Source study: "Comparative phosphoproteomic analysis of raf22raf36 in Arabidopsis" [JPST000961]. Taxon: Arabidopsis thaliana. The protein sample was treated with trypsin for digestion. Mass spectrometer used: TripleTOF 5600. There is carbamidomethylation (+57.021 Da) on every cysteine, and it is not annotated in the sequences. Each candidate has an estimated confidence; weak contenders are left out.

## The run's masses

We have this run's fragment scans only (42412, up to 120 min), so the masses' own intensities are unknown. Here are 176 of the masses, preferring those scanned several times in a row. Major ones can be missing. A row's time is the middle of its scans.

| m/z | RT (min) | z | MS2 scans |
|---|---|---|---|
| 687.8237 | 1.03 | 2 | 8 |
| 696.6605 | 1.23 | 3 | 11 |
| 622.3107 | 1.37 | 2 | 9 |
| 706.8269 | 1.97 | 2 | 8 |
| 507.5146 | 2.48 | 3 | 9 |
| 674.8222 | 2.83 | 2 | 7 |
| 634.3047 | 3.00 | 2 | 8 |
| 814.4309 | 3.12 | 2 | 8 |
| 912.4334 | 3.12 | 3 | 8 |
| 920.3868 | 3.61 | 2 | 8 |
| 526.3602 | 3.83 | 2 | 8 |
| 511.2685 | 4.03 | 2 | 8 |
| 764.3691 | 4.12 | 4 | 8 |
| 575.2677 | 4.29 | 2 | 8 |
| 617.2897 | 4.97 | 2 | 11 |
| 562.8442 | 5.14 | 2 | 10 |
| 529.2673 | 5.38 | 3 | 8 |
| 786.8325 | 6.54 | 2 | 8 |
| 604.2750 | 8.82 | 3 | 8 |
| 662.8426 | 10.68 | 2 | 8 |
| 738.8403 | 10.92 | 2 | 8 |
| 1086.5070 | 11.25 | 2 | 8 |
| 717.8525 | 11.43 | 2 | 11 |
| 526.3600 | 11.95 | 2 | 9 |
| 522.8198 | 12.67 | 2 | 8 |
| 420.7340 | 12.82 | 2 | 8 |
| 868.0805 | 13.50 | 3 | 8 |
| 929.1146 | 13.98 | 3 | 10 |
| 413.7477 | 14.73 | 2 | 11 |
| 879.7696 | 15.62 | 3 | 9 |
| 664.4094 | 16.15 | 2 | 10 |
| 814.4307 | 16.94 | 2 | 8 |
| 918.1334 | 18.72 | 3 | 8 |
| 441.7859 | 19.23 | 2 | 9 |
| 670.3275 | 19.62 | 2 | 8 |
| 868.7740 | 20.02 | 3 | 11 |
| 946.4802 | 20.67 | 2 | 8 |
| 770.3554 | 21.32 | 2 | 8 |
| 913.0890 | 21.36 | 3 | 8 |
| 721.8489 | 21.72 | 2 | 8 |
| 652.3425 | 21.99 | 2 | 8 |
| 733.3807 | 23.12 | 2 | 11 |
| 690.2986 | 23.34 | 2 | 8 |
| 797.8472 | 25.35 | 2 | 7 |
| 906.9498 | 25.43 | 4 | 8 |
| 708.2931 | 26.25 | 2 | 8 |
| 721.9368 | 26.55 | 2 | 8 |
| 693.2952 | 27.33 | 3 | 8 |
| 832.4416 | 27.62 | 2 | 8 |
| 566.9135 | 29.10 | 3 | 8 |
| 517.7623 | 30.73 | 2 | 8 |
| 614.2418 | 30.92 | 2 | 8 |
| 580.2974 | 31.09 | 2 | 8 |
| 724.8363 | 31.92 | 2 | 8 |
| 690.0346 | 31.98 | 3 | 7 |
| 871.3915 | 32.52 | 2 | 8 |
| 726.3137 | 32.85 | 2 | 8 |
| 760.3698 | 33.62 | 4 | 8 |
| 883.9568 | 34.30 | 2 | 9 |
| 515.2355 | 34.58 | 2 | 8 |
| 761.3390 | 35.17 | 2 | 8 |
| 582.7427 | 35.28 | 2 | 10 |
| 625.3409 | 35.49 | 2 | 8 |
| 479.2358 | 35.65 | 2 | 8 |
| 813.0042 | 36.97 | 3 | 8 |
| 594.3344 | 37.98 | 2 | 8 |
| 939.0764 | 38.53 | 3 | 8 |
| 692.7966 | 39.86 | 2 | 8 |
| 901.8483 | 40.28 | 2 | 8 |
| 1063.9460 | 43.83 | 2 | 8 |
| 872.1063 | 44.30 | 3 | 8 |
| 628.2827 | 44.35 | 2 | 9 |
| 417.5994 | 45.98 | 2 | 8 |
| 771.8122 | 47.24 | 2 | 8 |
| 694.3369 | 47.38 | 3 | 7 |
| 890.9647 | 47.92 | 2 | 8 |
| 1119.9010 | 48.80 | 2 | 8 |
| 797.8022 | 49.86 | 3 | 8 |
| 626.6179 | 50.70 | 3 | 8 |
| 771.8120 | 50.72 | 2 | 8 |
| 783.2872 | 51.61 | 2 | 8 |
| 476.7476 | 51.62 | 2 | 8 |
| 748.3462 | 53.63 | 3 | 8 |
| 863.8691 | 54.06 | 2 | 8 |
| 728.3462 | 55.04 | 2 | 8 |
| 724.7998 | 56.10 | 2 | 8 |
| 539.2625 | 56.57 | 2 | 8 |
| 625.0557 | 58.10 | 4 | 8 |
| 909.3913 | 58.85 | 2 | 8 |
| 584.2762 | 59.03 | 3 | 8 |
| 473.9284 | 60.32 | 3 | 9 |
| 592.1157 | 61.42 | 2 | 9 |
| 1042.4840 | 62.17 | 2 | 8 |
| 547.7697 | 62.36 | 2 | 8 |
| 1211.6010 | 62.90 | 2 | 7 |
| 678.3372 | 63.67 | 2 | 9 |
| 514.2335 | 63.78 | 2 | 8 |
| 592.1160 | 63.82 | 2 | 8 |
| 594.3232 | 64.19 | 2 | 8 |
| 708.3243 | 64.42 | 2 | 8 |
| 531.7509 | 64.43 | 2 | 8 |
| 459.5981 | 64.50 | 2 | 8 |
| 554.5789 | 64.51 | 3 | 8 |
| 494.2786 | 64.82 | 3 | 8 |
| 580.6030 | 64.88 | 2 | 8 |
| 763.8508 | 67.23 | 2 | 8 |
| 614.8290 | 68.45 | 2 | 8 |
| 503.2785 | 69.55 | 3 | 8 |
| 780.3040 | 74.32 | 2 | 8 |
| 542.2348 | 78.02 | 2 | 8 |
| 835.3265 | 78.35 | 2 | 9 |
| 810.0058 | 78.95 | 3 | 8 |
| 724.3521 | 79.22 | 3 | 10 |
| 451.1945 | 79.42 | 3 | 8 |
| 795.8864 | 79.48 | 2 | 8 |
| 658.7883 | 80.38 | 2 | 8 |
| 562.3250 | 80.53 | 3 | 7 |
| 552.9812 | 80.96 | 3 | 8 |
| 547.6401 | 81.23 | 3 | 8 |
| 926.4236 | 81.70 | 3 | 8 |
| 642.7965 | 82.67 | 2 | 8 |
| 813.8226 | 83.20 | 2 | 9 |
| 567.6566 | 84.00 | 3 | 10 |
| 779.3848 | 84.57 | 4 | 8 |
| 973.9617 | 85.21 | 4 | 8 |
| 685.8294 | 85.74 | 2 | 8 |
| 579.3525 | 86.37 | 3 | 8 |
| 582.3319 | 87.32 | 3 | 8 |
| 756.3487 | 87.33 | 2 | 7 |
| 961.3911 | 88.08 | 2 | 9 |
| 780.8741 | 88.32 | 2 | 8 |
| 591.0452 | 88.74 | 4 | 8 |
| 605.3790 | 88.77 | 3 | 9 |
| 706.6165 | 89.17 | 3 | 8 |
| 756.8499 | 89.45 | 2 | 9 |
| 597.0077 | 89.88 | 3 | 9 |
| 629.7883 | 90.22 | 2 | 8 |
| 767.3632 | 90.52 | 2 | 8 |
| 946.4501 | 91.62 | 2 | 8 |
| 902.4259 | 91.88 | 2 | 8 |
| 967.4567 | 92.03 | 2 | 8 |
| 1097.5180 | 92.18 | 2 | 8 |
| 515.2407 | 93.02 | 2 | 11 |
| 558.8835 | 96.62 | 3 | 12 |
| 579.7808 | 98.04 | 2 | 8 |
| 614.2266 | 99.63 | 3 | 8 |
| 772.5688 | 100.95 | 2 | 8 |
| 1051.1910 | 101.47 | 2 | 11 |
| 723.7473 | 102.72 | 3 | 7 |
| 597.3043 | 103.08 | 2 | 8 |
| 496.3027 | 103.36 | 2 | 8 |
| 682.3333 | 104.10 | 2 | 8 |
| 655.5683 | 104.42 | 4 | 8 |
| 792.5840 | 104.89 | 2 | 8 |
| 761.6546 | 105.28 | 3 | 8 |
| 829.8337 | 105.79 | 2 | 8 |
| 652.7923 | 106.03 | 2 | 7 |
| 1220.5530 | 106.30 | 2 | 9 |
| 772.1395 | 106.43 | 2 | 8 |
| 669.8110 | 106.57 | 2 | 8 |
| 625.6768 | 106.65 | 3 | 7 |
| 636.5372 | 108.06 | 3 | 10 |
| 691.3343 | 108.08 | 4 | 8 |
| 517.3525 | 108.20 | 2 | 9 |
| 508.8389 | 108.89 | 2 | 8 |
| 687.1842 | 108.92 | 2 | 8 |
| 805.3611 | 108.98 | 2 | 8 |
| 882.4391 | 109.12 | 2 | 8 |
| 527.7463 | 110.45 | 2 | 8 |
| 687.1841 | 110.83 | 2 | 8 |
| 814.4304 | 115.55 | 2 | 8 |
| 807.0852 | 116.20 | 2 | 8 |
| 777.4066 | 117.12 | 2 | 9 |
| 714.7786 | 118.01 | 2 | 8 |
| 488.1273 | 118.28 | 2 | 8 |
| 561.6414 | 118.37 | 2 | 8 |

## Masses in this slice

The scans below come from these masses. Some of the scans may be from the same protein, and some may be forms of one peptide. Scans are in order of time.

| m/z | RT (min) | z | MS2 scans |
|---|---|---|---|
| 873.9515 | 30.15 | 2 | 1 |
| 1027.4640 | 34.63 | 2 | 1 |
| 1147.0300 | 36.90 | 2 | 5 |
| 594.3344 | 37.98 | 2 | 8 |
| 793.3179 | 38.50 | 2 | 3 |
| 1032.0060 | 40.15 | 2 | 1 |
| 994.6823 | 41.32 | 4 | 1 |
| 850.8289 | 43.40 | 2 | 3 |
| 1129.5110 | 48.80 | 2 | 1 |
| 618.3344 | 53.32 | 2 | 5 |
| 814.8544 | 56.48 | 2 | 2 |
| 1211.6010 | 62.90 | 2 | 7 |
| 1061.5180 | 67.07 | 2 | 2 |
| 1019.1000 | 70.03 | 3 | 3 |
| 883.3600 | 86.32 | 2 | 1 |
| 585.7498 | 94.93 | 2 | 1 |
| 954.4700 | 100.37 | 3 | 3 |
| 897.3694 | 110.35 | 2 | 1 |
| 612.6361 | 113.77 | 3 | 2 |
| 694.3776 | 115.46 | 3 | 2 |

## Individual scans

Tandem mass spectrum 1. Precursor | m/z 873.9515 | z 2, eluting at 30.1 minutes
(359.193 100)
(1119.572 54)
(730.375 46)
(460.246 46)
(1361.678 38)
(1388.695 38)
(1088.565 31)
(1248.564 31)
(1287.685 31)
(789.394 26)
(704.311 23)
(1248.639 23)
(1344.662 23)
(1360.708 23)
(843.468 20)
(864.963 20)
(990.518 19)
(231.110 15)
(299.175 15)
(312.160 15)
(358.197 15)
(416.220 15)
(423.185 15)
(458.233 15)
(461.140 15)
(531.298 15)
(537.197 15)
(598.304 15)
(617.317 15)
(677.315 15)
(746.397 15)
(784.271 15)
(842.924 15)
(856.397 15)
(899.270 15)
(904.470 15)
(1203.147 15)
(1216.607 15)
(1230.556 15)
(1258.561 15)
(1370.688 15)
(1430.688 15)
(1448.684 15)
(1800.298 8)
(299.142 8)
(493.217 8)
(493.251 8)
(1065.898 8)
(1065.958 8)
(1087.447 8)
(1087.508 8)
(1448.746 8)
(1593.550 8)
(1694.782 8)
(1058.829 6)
Match: IGQSLEEFLAQATPDK
Assignment confidence: very strong
Identified fragments: 299.18 [b3] | 359.19 [y3] | 458.23 [internal-QSLE] | 460.25 [y4] | 531.30 [y5] | 730.38 [y7] | 843.47 [y8] | 864.96 [precursor-H2O++] | 904.47 [b8] | 990.52 [y9] | 1088.57 [b10] | 1119.57 [y10] | 1216.61 [b11] | 1230.56 [y11-H2O] | 1248.64 [y11] | 1287.69 [b12] | 1344.66 [y12-NH3] | 1360.71 [a13] | 1361.68 [y12] | 1370.69 [b13-H2O] | 1388.70 [b13] | 1430.69 [y13-H2O] | 1448.75 [y13]

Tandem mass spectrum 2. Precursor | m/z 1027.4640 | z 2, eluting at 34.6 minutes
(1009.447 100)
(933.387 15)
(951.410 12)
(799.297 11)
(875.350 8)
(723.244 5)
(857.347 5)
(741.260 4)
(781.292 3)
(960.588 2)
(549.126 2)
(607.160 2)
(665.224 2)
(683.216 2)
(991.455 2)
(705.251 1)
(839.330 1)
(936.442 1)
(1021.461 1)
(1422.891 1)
Match: no confident match

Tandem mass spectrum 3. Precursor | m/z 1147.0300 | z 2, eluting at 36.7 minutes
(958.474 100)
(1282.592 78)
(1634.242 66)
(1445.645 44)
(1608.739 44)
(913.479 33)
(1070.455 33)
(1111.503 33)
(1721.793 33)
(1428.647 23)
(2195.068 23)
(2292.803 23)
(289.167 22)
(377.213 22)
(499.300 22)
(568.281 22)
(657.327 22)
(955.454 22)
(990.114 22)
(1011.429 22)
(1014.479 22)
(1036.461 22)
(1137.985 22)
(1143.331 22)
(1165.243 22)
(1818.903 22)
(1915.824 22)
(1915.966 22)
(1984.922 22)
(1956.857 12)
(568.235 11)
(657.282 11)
Match: IPS[Phospho]PPIYYPTEYQFIDNR
Assignment confidence: very strong
Identified fragments: 289.17 [y2] | 377.21 [b4-H3PO4] | 568.24 [internal-EYQF] | 913.48 [b8-H3PO4] | 955.45 [y7] | 958.47 [y15++] | 1011.43 [b8] | 1137.99 [precursor-H2O++] | 1282.59 [y10] | 1428.65 [y11-NH3] | 1445.65 [y11] | 1608.74 [y12] | 1721.79 [y13] | 1818.90 [y14] | 1915.97 [y15] | 1984.92 [y16-H3PO4]

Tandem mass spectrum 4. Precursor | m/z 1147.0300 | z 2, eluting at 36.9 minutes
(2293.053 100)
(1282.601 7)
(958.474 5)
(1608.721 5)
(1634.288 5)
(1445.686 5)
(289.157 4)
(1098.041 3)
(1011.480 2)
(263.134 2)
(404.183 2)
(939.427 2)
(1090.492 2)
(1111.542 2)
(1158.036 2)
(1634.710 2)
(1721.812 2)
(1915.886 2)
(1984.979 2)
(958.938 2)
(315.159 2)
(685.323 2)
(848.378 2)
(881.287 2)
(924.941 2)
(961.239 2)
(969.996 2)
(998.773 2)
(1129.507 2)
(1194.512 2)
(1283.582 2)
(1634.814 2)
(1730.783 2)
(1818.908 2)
The same precursor as scan 3 and at about the same time. Recurring here: scan 3's y10, y12, y13, y14 and y15++.
Match: IPS[Phospho]PPIYYPTEYQFIDNR
Assignment confidence: very strong
Identified fragments: 289.16 [y2] | 404.18 [y3] | 685.32 [b6] | 848.38 [b7] | 958.47 [y15++] | 1011.48 [b8] | 1090.49 [y17++] | 1098.04 [precursor-H3PO4++] | 1111.54 [b10-H3PO4] | 1282.60 [y10] | 1445.69 [y11] | 1608.72 [y12] | 1721.81 [y13] | 1818.91 [y14] | 1915.89 [y15] | 1984.98 [y16-H3PO4] | 2293.05 [precursor]

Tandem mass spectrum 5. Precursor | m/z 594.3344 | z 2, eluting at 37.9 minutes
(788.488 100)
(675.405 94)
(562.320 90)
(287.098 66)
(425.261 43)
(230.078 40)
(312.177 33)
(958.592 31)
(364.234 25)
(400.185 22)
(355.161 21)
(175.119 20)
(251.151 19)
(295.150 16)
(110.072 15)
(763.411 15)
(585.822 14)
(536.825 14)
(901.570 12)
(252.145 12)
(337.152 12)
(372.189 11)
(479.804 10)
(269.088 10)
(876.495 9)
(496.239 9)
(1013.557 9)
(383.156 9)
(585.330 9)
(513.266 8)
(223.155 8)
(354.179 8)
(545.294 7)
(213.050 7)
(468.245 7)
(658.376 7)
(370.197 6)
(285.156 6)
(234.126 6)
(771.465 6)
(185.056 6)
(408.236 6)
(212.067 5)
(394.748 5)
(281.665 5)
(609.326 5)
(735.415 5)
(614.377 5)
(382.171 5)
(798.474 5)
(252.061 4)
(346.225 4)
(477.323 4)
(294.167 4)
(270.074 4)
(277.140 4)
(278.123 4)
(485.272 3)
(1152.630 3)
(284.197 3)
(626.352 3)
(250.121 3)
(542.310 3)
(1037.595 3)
Match: DNGLLLHIHR
Assignment confidence: very strong
Identified fragments: 110.07 [imm(H)] | 175.12 [y1] | 212.07 [b2-H2O] | 213.05 [b2-NH3] | 223.16 [internal-LH-CO] | 230.08 [b2] | 251.15 [internal-LH] | 269.09 [b3-H2O] | 270.07 [b3-NH3] | 284.20 [internal-GLL] | 285.16 [internal-NGL] | 287.10 [b3] | 294.17 [y2-H2O] | 295.15 [y2-NH3] | 312.18 [y2] | 364.23 [internal-LLH] | 372.19 [a4] | 382.17 [b4-H2O] | 383.16 [b4-NH3] | 394.75 [y6++] | 400.19 [b4] | 408.24 [y3-NH3] | 425.26 [y3] | 477.32 [internal-LLLH] | 479.80 [y8++] | 485.27 [a5] | 496.24 [b5-NH3] | 513.27 [b5] | 536.83 [y9++] | 545.29 [y4-NH3] | 562.32 [y4] | 585.33 [precursor-H2O++] | 585.82 [precursor-NH3++] | 609.33 [b6-NH3] | 626.35 [b6] | 658.38 [y5-NH3] | 675.41 [y5] | 735.42 [a7] | 763.41 [b7] | 771.47 [y6-NH3] | 788.49 [y6] | 876.50 [b8] | 901.57 [y7] | 958.59 [y8] | 1013.56 [b9]

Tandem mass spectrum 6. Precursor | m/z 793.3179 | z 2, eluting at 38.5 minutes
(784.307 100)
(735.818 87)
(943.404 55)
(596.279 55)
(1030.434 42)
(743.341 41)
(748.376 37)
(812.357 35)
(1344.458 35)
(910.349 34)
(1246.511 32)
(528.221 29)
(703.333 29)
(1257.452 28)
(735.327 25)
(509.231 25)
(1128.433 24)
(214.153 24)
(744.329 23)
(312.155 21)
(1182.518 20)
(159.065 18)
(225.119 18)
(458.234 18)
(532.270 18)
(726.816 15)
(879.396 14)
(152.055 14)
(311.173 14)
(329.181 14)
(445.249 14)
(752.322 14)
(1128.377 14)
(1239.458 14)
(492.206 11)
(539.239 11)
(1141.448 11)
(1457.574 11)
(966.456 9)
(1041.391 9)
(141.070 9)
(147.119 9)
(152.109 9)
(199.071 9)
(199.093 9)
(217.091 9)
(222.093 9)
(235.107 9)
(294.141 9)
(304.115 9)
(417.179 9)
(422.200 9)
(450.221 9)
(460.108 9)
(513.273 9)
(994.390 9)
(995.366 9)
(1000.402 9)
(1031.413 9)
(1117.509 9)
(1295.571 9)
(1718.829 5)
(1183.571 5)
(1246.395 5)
Match: QLSESMS[Phospho]FSSQM[Oxidation]K
Assignment confidence: very strong
Identified fragments: 214.15 [a2] | 225.12 [b2-NH3] | 235.11 [internal-FS] | 294.14 [y2] | 304.12 [internal-SES] | 311.17 [b3-H2O] | 312.16 [b3-NH3] | 329.18 [b3] | 422.20 [y3] | 458.23 [b4] | 492.21 [y4-NH3] | 509.23 [y4] | 528.22 [b5-NH3] | 532.27 [y5-CH4SO] | 596.28 [y5] | 743.34 [y6] | 744.33 [precursor-H3PO4++] | 784.31 [precursor-H2O++] | 812.36 [y7-H3PO4] | 910.35 [y7] | 943.40 [y8-H3PO4] | 1030.43 [y9-H3PO4] | 1041.39 [y8] | 1128.43 [y9] | 1239.46 [y10-H2O] | 1246.51 [y11-H3PO4] | 1257.45 [y10] | 1344.46 [y11] | 1457.57 [y12]

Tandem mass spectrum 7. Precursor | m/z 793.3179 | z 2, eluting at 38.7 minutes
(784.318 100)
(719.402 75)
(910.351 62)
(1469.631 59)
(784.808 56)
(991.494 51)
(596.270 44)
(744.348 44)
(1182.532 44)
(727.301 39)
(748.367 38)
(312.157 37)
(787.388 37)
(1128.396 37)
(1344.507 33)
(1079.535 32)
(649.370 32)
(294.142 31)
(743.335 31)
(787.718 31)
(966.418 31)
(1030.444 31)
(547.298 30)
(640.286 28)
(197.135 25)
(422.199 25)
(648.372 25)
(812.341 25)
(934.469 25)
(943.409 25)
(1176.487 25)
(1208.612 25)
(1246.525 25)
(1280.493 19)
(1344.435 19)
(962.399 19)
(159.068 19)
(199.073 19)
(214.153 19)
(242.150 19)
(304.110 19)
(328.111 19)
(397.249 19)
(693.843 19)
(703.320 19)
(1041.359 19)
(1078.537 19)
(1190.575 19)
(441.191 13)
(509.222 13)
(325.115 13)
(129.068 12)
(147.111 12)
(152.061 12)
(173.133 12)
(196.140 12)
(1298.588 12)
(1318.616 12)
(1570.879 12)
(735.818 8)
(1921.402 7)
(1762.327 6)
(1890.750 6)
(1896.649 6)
The same precursor as scan 6 and at about the same time. Recurring here: that scan's y2, y3, y4, y5, y6 and y7.
Match: QLSESMS[Phospho]FSSQM[Oxidation]K
Assignment confidence: very strong
Identified fragments: 147.11 [y1] | 214.15 [a2] | 242.15 [b2] | 294.14 [y2] | 304.11 [internal-SES] | 312.16 [b3-NH3] | 422.20 [y3] | 441.19 [b4-NH3] | 509.22 [y4] | 596.27 [y5] | 743.34 [y6] | 744.35 [precursor-H3PO4++] | 784.32 [precursor-H2O++] | 784.81 [precursor-NH3++] | 812.34 [y7-H3PO4] | 910.35 [y7] | 943.41 [y8-H3PO4] | 1030.44 [y9-H3PO4] | 1041.36 [y8] | 1128.40 [y9] | 1246.53 [y11-H3PO4] | 1344.51 [y11]

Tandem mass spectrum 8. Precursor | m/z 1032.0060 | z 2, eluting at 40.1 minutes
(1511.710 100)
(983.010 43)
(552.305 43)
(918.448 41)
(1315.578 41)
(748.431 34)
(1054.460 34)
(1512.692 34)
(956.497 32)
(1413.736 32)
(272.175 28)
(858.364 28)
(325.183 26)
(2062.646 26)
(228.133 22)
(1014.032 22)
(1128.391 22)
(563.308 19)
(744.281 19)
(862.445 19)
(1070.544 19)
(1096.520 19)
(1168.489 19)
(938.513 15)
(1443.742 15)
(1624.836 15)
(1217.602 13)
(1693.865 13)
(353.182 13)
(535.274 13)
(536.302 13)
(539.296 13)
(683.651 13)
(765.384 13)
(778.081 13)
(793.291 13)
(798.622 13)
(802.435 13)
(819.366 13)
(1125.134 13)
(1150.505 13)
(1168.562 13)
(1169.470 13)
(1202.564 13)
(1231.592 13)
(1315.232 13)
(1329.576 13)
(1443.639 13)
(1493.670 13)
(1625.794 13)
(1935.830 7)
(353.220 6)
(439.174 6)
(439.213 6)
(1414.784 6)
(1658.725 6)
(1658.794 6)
Match: INPLNPVFNPVNSAFS[Phospho]PR
Assignment confidence: very strong
Identified fragments: 228.13 [b2] | 272.18 [y2] | 325.18 [b3] | 439.17 [y3] | 535.27 [b5-NH3] | 552.31 [b5] | 744.28 [y6] | 748.43 [b7] | 858.36 [y7] | 918.45 [y16++] | 956.50 [y9-H3PO4] | 983.01 [precursor-H3PO4++] | 1054.46 [y9] | 1070.54 [y10-H3PO4] | 1150.51 [y10-H2O] | 1168.49 [y10] | 1217.60 [y11-H3PO4] | 1315.58 [y11] | 1413.74 [y13-H3PO4] | 1493.67 [y13-H2O] | 1511.71 [y13] | 1512.69 [y13 isotope] | 1624.84 [b15] | 1625.79 [y14] | 1693.87 [b16-H3PO4]

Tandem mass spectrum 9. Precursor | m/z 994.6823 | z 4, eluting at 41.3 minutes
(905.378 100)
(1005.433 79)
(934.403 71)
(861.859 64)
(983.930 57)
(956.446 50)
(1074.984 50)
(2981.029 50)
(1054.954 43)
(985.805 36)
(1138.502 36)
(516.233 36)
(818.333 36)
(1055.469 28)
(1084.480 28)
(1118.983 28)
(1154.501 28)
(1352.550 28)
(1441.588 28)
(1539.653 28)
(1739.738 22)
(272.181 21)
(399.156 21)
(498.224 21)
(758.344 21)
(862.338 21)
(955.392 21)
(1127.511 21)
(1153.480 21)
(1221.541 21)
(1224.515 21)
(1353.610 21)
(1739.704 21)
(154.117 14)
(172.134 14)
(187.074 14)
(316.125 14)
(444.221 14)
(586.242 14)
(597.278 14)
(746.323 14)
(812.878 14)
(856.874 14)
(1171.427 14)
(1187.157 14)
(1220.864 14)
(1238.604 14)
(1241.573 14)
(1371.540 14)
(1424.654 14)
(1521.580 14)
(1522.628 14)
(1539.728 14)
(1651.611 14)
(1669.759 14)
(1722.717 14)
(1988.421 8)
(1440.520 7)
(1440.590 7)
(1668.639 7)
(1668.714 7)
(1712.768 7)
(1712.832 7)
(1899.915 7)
Match: DAETVNQTSHPTEEEAQVTVSSNADVEDS[Phospho]HETVSPR
Assignment confidence: weak
Other contenders: DAETVNQTSHPTEEEAQVTVSSNADVEDSHETVS[Phospho]PR, very weak; DAETVNQTSHPTEEEAQVTVSSNADVEDSHET[Phospho]VSPR, very weak
These differ only in where the modification sits.
Identified fragments, taking the likeliest candidate: 187.07 [b2] | 272.18 [y2] | 316.13 [b3] | 399.16 [b4-H2O] | 498.22 [b5-H2O] | 516.23 [b5] | 586.24 [internal-PTEEE] | 746.32 [y20+++] | 758.34 [b7] | 812.88 [y15-H3PO4++] | 818.33 [y14++] | 861.86 [y15++] | 905.38 [y16++] | 934.40 [b17++] | 956.45 [y18-H3PO4++] | 983.93 [b18++] | 1005.43 [y18++] | 1054.95 [y19++] | 1055.47 [y19++ isotope] | 1074.98 [b20-H2O++] | 1118.98 [y20++] | 1127.51 [b21++] | 1138.50 [y10-H3PO4] | 1154.50 [y21++] | 1187.16 [y32+++] | 1220.86 [y33+++] | 1521.58 [y13] | 1522.63 [b14-NH3] | 1539.65 [b14] | 1651.61 [b15-NH3] | 1668.71 [b15] | 1722.72 [y15] | 1739.74 [b16]

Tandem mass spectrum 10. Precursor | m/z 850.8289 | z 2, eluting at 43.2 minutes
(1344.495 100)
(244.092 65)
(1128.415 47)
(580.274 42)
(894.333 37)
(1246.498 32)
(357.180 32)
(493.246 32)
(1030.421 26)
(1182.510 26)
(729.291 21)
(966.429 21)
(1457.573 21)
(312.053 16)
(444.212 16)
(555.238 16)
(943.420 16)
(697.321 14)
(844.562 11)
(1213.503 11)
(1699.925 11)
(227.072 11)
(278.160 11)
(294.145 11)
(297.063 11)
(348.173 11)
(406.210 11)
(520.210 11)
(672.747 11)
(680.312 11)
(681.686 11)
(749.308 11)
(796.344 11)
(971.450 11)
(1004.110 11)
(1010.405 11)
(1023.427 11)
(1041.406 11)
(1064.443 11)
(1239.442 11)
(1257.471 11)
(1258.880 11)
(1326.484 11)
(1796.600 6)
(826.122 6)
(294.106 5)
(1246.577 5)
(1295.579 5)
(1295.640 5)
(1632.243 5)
Against scan 6, the neutral mass is about 115.02 Da heavier. Recurring here: scan 6's y8, y9, y10 and y12. Shifted by that mass: that scan's b3 to 444.21 (b4 here).
Match: DQLSESM[Oxidation]S[Phospho]FSSQMK
Assignment confidence: strong
Other contenders: DQLSESM[Oxidation]SFS[Phospho]SQMK, very weak
These differ only in where the modification sits.
Identified fragments, taking the likeliest candidate: 227.07 [b2-NH3] | 244.09 [b2] | 278.16 [y2] | 357.18 [b3] | 406.21 [y3] | 444.21 [b4] | 493.25 [y4] | 555.24 [b5-H2O] | 580.27 [y5] | 672.75 [y11++] | 680.31 [y12-H3PO4++] | 729.29 [y12++] | 894.33 [y7] | 943.42 [y8-H3PO4] | 1023.43 [b9-H3PO4] | 1030.42 [y9-H3PO4] | 1041.41 [y8] | 1128.42 [y9] | 1239.44 [y10-H2O] | 1246.50 [y11-H3PO4] | 1257.47 [y10] | 1326.48 [y11-H2O] | 1344.50 [y11] | 1457.57 [y12]

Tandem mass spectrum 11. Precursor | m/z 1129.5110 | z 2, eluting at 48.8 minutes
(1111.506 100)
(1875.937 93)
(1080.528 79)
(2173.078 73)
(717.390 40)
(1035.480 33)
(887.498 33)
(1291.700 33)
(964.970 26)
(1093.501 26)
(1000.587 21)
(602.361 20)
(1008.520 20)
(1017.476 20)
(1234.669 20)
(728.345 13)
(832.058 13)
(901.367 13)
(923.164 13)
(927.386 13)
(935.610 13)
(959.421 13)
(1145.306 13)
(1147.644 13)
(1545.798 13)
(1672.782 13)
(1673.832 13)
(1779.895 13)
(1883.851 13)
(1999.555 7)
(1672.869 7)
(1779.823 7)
Match: S[Phospho]GSAPPNM[Oxidation]EGSFLAVDNLLSR
Assignment confidence: weak
Other contenders: SGS[Phospho]APPNM[Oxidation]EGSFLAVDNLLSR, weak
These differ only in where the modification sits.
Identified fragments, taking the likeliest candidate: 602.36 [y5] | 717.39 [y6] | 887.50 [y8] | 964.97 [y18-H2O++] | 1000.59 [y9] | 1008.52 [y19-H2O++] | 1017.48 [y19++] | 1080.53 [precursor-H3PO4++] | 1147.64 [y10] | 1234.67 [y11] | 1291.70 [y12] | 1875.94 [y17]

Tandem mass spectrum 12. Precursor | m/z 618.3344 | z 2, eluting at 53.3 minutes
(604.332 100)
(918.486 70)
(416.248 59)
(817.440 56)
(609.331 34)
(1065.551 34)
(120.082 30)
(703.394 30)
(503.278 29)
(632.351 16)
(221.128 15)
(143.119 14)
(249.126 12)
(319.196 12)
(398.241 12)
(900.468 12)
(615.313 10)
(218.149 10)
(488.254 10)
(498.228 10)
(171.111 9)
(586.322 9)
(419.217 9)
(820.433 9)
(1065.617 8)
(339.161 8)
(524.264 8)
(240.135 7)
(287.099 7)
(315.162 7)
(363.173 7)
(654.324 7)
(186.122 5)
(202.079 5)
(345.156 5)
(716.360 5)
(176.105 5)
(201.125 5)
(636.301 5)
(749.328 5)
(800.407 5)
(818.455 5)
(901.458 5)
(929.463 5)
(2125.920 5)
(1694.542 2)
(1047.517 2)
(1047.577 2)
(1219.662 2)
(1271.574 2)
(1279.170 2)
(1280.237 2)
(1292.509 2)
Match: GIFTNVTSPTAK
Assignment confidence: very strong
Identified fragments: 120.08 [imm(F)] | 143.12 [a2] | 171.11 [b2] | 201.13 [y2-NH3] | 218.15 [y2] | 221.13 [internal-FT-CO] | 249.13 [internal-FT] | 315.16 [internal-TNV] | 319.20 [y3] | 398.24 [y4-H2O] | 416.25 [y4] | 419.22 [b4] | 503.28 [y5] | 524.26 [y10-H2O++] | 586.32 [y6-H2O] | 604.33 [y6] | 609.33 [precursor-H2O++] | 615.31 [b6-NH3] | 703.39 [y7] | 716.36 [b7-NH3] | 800.41 [y8-NH3] | 817.44 [y8] | 818.46 [y8 isotope] | 901.46 [y9-NH3] | 918.49 [y9] | 1065.55 [y10]

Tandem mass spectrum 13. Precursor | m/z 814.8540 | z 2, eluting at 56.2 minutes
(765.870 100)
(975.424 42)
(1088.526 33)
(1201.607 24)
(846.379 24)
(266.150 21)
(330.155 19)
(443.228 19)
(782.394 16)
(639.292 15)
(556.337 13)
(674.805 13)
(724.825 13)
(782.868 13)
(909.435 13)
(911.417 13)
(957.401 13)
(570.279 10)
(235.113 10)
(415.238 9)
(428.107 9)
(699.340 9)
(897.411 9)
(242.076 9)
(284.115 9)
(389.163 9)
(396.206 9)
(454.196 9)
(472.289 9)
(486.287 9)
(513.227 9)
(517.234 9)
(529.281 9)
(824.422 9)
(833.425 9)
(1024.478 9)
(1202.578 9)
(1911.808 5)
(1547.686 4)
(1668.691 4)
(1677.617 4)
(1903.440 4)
Match: S[Phospho]LM[Oxidation]LLEM[Oxidation]ESQHAK
Assignment confidence: very strong
Identified fragments: 330.16 [b3-H3PO4] | 443.23 [b4-H3PO4] | 556.34 [b5-H3PO4] | 570.28 [y5] | 674.81 [y11++] | 699.34 [y6] | 765.87 [precursor-H3PO4++] | 782.87 [precursor-CH4SO++] | 846.38 [y7] | 911.42 [y8-CH4SO] | 957.40 [y8-H2O] | 975.42 [y8] | 1088.53 [y9] | 1201.61 [y10]

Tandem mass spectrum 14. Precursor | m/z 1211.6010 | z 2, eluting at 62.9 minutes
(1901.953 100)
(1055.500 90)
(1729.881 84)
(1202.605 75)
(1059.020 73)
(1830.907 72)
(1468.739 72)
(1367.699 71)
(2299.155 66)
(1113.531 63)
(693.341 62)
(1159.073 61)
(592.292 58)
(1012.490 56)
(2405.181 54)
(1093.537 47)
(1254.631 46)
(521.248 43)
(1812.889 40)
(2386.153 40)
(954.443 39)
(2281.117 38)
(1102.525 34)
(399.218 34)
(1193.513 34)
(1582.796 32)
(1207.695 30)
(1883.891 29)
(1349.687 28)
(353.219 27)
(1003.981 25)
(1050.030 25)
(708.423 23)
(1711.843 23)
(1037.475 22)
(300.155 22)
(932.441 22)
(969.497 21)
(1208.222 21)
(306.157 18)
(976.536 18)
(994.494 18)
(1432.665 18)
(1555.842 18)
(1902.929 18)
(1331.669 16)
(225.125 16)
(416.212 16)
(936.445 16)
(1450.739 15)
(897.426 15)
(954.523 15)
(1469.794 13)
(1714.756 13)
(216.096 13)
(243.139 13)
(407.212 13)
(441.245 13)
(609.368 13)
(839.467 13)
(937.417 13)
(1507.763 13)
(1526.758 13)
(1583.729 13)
Match: ELGVPIVMHDYLTGGFTANTSLS
Assignment confidence: very strong
Identified fragments: 216.10 [internal-NT] | 225.13 [b2-H2O] | 243.14 [b2] | 300.16 [b3] | 306.16 [y3] | 399.22 [b4] | 407.21 [y4] | 416.21 [internal-NTSL] | 441.25 [internal-PIVM] | 521.25 [y5] | 592.29 [y6] | 609.37 [b6] | 693.34 [y7] | 708.42 [b7] | 839.47 [b8] | 897.43 [y9] | 936.45 [y10-H2O] | 937.42 [y10-NH3] | 954.44 [y10] | 976.54 [b9] | 1003.98 [y19-NH3++] | 1012.49 [y19++] | 1037.48 [y11-H2O] | 1050.03 [b20-H2O++] | 1055.50 [y11] | 1059.02 [b20++] | 1093.54 [b21-H2O++] | 1102.53 [b21++] | 1159.07 [b22++] | 1202.61 [precursor-H2O++] | 1254.63 [b11] | 1331.67 [y13] | 1349.69 [b12-H2O] | 1367.70 [b12] | 1450.74 [b13-H2O] | 1468.74 [b13] | 1507.76 [b14-H2O] | 1582.80 [b15] | 1583.73 [y15] | 1711.84 [b16-H2O] | 1714.76 [y16] | 1729.88 [b16] | 1812.89 [b17-H2O] | 1830.91 [b17] | 1883.89 [b18-H2O] | 1901.95 [b18] | 1902.93 [b18 isotope] | 2299.16 [b22-H2O]

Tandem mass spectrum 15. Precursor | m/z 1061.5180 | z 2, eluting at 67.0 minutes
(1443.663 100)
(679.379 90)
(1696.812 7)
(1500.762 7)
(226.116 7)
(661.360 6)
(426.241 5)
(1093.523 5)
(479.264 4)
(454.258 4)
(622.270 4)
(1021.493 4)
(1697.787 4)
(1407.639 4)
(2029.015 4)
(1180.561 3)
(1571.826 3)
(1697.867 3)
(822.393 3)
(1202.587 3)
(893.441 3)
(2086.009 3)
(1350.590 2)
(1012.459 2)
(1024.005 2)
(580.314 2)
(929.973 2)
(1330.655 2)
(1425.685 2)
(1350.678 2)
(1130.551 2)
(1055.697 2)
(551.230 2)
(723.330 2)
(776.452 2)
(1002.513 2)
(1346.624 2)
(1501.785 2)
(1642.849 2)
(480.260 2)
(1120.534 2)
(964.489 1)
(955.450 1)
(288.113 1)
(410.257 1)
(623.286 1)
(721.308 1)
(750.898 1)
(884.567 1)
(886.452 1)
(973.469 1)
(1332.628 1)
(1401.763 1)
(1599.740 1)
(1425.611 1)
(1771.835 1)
Match: VTPQPGVPPEEAGAAVAAESSTG
Assignment confidence: very strong
Identified fragments: 226.12 [internal-PQ] | 426.24 [b4] | 479.26 [internal-PQPGV] | 480.26 [internal-PQPGV isotope] | 551.23 [y6] | 580.31 [b6] | 622.27 [y7] | 661.36 [b7-H2O] | 679.38 [b7] | 721.31 [y8] | 776.45 [b8] | 973.47 [y12-H2O] | 1002.51 [b10] | 1120.53 [y13] | 1202.59 [b12] | 1330.66 [b14] | 1346.62 [y15] | 1425.69 [y16-H2O] | 1443.66 [y16] | 1500.76 [b16] | 1501.79 [b16 isotope] | 1571.83 [b17] | 1599.74 [y18] | 1642.85 [b18] | 1696.81 [y19] | 1771.84 [b19] | 2029.02 [b22-H2O]

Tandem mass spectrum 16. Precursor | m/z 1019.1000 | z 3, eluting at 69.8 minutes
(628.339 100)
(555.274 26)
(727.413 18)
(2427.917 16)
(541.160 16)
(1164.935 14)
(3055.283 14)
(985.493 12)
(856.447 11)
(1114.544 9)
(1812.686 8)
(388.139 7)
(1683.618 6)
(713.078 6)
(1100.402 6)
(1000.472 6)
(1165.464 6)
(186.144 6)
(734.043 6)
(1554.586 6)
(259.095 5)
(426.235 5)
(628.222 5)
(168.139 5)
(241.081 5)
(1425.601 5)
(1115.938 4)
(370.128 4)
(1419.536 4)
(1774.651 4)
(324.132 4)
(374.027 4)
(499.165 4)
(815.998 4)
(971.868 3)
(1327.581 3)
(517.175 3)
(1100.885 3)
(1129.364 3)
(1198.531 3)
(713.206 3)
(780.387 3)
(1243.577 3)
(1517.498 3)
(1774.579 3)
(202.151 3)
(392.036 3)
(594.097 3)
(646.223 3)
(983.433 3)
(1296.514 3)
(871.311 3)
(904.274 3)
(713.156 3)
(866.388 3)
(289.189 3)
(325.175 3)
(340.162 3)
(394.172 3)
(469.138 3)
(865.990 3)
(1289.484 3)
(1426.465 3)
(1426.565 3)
Match: TPNIEPQGYS[Phospho]EEEEEEEEEVPAGNAAK
Assignment confidence: strong
Identified fragments: 241.08 [internal-EE-H2O] | 259.10 [internal-EE] | 289.19 [y3] | 340.16 [internal-PAGN] | 370.13 [internal-EEE-H2O] | 388.14 [internal-EEE] | 426.24 [b4] | 517.18 [internal-EEEE] | 555.27 [b5] | 628.34 [y7] | 727.41 [y8] | 780.39 [b7] | 856.45 [y9] | 983.43 [b9-NH3] | 985.49 [y10] | 1000.47 [b9] | 1114.54 [y11] | 1198.53 [b11-H3PO4] | 1243.58 [y12] | 1296.51 [b11] | 1327.58 [b12-H3PO4] | 1554.59 [b13] | 1683.62 [b14] | 1812.69 [b15] | 2427.92 [b20] | 3055.28 [precursor]

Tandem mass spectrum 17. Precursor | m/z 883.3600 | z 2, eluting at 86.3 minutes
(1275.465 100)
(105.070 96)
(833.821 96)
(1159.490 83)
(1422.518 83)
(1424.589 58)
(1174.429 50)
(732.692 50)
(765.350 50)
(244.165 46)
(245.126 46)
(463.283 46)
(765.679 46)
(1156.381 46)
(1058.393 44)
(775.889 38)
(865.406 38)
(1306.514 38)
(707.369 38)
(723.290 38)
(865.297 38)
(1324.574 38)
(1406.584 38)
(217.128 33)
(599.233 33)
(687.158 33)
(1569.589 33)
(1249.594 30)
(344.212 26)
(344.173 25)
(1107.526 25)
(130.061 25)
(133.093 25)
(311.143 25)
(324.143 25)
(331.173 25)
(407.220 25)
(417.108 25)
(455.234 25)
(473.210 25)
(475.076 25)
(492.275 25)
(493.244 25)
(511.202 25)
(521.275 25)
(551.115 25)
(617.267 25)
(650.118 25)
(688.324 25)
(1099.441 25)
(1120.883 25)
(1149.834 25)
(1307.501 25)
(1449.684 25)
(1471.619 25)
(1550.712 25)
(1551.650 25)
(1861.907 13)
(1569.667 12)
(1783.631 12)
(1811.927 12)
Match: VPFFTDDEESSST[Phospho]PK
Assignment confidence: weak
Other contenders: VPFFTDDEESS[Phospho]STPK, very weak; VPFFTDDEESSS[Phospho]TPK, very weak; VPFFTDDEES[Phospho]SSTPK, very weak
These differ only in where the modification sits.
Identified fragments, taking the likeliest candidate: 244.17 [y2] | 493.24 [internal-PFFT] | 599.23 [y5] | 723.29 [internal-PFFTDD] | 833.82 [y14++] | 1156.38 [y10-H2O] | 1174.43 [y10] | 1275.47 [y11] | 1324.57 [y12-H3PO4] | 1422.52 [y12] | 1424.59 [b13-H3PO4] | 1471.62 [y13-H3PO4] | 1569.59 [y13]

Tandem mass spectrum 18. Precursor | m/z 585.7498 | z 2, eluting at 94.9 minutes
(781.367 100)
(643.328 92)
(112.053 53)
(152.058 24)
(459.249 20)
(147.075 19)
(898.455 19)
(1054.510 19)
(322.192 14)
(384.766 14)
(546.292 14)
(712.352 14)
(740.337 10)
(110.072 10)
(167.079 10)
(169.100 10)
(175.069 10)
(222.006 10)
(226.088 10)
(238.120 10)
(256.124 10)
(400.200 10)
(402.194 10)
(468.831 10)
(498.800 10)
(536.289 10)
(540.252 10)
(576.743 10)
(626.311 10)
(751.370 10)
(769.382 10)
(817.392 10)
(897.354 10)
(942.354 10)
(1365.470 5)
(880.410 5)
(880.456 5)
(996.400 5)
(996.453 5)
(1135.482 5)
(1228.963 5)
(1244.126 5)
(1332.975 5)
Match: SSVSS[Phospho]PSHFR
Assignment confidence: strong
Identified fragments: 110.07 [imm(H)] | 147.08 [a2] | 175.07 [b2] | 256.12 [b3-H2O] | 322.19 [y2] | 400.20 [y7-H3PO4++] | 459.25 [y3] | 546.29 [y4] | 576.74 [precursor-H2O++] | 626.31 [y5-NH3] | 643.33 [y5] | 712.35 [y6-H3PO4] | 751.37 [b8-H3PO4] | 897.35 [y7] | 898.46 [y8-H3PO4] | 996.40 [b9] | 996.45 [y8]

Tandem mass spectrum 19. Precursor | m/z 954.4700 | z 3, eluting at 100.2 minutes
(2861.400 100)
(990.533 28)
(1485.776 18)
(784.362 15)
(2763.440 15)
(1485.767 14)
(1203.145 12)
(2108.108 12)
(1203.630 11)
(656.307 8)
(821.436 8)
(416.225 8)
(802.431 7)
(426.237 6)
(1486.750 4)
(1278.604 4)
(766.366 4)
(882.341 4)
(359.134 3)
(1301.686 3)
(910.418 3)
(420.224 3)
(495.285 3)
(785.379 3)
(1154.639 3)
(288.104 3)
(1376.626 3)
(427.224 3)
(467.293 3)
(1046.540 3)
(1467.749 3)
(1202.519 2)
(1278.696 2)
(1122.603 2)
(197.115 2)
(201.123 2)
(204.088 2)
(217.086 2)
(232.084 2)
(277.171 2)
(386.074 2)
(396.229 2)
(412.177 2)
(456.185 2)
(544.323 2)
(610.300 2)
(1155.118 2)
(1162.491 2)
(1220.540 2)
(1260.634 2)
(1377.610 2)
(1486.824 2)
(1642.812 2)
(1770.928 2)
Match: S[Phospho]MSAPSLQPLQGVPSGGLQSSEVKPSGR
Assignment confidence: weak
Other contenders: SMS[Phospho]APSLQPLQGVPSGGLQSSEVKPSGR, very weak
These differ only in where the modification sits.
Identified fragments, taking the likeliest candidate: 288.10 [b3-H3PO4] | 359.13 [b4-H3PO4] | 386.07 [b3] | 396.23 [internal-PLQG] | 416.23 [y4] | 426.24 [internal-PSLQ] | 456.19 [b5-H3PO4] | 544.32 [y5] | 656.31 [b7-H3PO4] | 784.36 [b8-H3PO4] | 785.38 [b8-H3PO4 isotope] | 821.44 [y17++] | 882.34 [b8] | 990.53 [y20++] | 1154.64 [y23++] | 1202.52 [b11-H2O] | 1203.15 [y24++] | 1203.63 [y24++ isotope] | 1220.54 [b11] | 1301.69 [y13] | 1376.63 [b13] | 1377.61 [b13 isotope] | 1467.75 [y15-H2O] | 1485.77 [y15] | 1486.75 [y15 isotope] | 2108.11 [y21] | 2861.40 [precursor]

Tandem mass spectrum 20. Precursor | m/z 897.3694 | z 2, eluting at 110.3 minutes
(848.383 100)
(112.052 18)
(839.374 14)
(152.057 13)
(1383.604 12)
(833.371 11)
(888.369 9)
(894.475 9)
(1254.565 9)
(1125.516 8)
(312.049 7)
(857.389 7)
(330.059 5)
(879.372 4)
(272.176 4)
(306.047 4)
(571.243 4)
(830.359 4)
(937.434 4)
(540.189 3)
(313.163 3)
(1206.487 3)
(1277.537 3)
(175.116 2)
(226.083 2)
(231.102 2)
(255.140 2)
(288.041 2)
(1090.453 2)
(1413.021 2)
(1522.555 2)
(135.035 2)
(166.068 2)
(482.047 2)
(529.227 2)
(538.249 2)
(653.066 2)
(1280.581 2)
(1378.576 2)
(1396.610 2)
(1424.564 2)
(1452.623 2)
Match: RSS[Phospho]EESTSSESGAFPR
Assignment confidence: moderate
Other contenders: RS[Phospho]SEESTSSESGAFPR, very weak
These differ only in where the modification sits.
Identified fragments, taking the likeliest candidate: 175.12 [y1] | 255.14 [y2-NH3] | 272.18 [y2] | 313.16 [b3-H3PO4] | 540.19 [b4] | 571.24 [b5-H3PO4] | 833.37 [y8-NH3] | 848.38 [precursor-H3PO4++] | 888.37 [precursor-H2O++] | 937.43 [y9] | 1125.52 [y11] | 1206.49 [b12-H3PO4] | 1254.57 [y12] | 1277.54 [b13-H3PO4] | 1383.60 [y13] | 1424.56 [b14-H3PO4] | 1452.62 [y14-H3PO4] | 1522.56 [b14]

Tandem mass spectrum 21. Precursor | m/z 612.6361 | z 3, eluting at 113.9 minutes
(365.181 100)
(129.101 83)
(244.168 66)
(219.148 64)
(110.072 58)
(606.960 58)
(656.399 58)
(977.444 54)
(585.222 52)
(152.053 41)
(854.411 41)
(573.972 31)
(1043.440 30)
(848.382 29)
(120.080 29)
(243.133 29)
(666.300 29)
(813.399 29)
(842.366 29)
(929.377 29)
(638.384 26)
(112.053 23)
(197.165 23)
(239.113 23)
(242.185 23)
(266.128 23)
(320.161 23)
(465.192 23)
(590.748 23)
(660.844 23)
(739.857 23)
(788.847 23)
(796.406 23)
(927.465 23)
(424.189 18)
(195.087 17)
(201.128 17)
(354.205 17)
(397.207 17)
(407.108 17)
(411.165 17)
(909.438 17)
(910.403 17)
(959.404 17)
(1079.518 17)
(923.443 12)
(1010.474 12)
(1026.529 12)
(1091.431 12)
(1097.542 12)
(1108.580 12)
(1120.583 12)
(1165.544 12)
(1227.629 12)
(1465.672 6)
Match: KLEIATHNSGSLSSS[Phospho]PK
Assignment confidence: strong
Other contenders: KLEIATHNSGSLS[Phospho]SSPK, very weak
These differ only in where the modification sits.
Identified fragments, taking the likeliest candidate: 110.07 [imm(H)] | 129.10 [y1-H2O] | 239.11 [internal-TH] | 242.19 [b2] | 243.13 [internal-LE] | 244.17 [y2] | 354.21 [b3-NH3] | 411.17 [y3] | 424.19 [internal-ATHN] | 465.19 [y9++] | 585.22 [y5] | 590.75 [y11++] | 606.96 [precursor-NH3+++] | 638.38 [b6-H2O] | 656.40 [b6] | 660.84 [b13-H2O++] | 788.85 [y15-H2O++] | 796.41 [b16-H3PO4++] | 842.37 [y8] | 854.41 [y16++] | 929.38 [y9] | 1043.44 [y10] | 1120.58 [b11-H2O] | 1465.67 [y14]

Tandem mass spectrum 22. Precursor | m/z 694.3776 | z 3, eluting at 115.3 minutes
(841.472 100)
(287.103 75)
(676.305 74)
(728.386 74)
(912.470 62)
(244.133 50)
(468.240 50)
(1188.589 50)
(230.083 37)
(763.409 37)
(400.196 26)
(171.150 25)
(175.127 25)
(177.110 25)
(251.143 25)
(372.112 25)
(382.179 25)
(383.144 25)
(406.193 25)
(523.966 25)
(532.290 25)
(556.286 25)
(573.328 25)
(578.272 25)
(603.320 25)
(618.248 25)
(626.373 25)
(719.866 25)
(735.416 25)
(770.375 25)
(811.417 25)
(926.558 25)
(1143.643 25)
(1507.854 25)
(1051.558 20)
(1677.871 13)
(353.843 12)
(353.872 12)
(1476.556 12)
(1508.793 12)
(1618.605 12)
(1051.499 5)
Compared with scan 5, this peptide measures about 893.46 Da heavier. Recurring here: scan 5's b2, b3 and b7. Shifted by that mass, divided by the ion's charge: scan 5's y6++ to 841.47 (y14++ here).
Match: DNGLLLHIHRAMHAVIDR
Assignment confidence: strong
Identified fragments: 230.08 [b2] | 287.10 [b3] | 382.18 [b4-H2O] | 383.14 [b4-NH3] | 400.20 [b4] | 573.33 [y5] | 603.32 [y10++] | 626.37 [b6] | 719.87 [y12-NH3++] | 728.39 [y12++] | 735.42 [a7] | 763.41 [b7] | 841.47 [y14++] | 912.47 [y8] | 926.56 [y16++] | 1051.56 [y9-NH3] | 1188.59 [y10-NH3] | 1508.79 [b13]

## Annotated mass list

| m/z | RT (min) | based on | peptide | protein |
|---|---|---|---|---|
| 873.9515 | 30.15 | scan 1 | IGQSLEEFLAQATPDK | At3g55800 |
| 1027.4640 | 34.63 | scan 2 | not assigned | - |
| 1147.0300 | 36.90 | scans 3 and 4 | IPS[Phospho]PPIYYPTEYQFIDNR | APUM6 |
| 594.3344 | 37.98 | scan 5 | DNGLLLHIHR | rbcL |
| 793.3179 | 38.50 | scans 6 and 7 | QLSESMS[Phospho]FSSQM[Oxidation]K | 1,4-alpha-glucan branching enzyme (A0A7G2F5C1) |
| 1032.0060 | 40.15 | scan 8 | INPLNPVFNPVNSAFS[Phospho]PR | VQ4 |
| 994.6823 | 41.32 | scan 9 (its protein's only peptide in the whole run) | DAETVNQTSHPTEEEAQVTVSSNADVEDS[Phospho]HETVSPR (site uncertain) | WDL5 (rests on one peptide) |
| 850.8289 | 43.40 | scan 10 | DQLSESM[Oxidation]S[Phospho]FSSQMK (site uncertain) | 1,4-alpha-glucan branching enzyme (A0A7G2F5C1) |
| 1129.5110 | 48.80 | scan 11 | S[Phospho]GSAPPNM[Oxidation]EGSFLAVDNLLSR (site uncertain) | APUM6 |
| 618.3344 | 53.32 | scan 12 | GIFTNVTSPTAK | At3g55800 |
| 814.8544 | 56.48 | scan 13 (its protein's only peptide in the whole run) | S[Phospho]LM[Oxidation]LLEM[Oxidation]ESQHAK | LLR1 (rests on one peptide) |
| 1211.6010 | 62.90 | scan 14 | ELGVPIVMHDYLTGGFTANTSLS | rbcL |
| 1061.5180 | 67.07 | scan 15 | VTPQPGVPPEEAGAAVAAESSTG | rbcL |
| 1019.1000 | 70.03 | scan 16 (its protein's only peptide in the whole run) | TPNIEPQGYS[Phospho]EEEEEEEEEVPAGNAAK | HDT1 (rests on one peptide) |
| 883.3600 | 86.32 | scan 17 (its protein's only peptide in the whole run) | VPFFTDDEESSST[Phospho]PK (site uncertain) | NUP98A (rests on one peptide) |
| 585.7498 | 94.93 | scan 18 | SSVSS[Phospho]PSHFR | UKL2 |
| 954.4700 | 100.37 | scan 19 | S[Phospho]MSAPSLQPLQGVPSGGLQSSEVKPSGR (site uncertain) | NIG (A0A178V2M7) |
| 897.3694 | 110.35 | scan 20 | RSS[Phospho]EESTSSESGAFPR (site uncertain) | PHOT2 |
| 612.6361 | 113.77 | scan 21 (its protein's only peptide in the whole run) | KLEIATHNSGSLSSS[Phospho]PK (site uncertain) | MRF1 (rests on one peptide) |
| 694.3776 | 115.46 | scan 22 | DNGLLLHIHRAMHAVIDR | rbcL |

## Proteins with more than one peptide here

- Scans 1 and 12: 2 peptides of Sedoheptulose-1,7-bisphosphatase, chloroplastic (At3g55800, P46283). These scans cover residues 76-91 and 308-319 of its 393 residues.
- Scans 3, 4 and 11: 2 peptides of Pumilio homolog 6, chloroplastic (APUM6, Q9C5E7). These scans cover residues 28-48 and 81-98 of its 861 residues.
- Scans 5, 14, 15 and 22: 4 peptides of Ribulose bisphosphate carboxylase large chain (rbcL, O03042). These scans cover residues 42-64, 259-281 and 286-303 of its 479 residues.
- Scans 6, 7 and 10: 2 peptides of 1,4-alpha-glucan branching enzyme (AT9943_LOCUS18239, A0A7G2F5C1). These scans cover residues 571-584 of its 724 residues.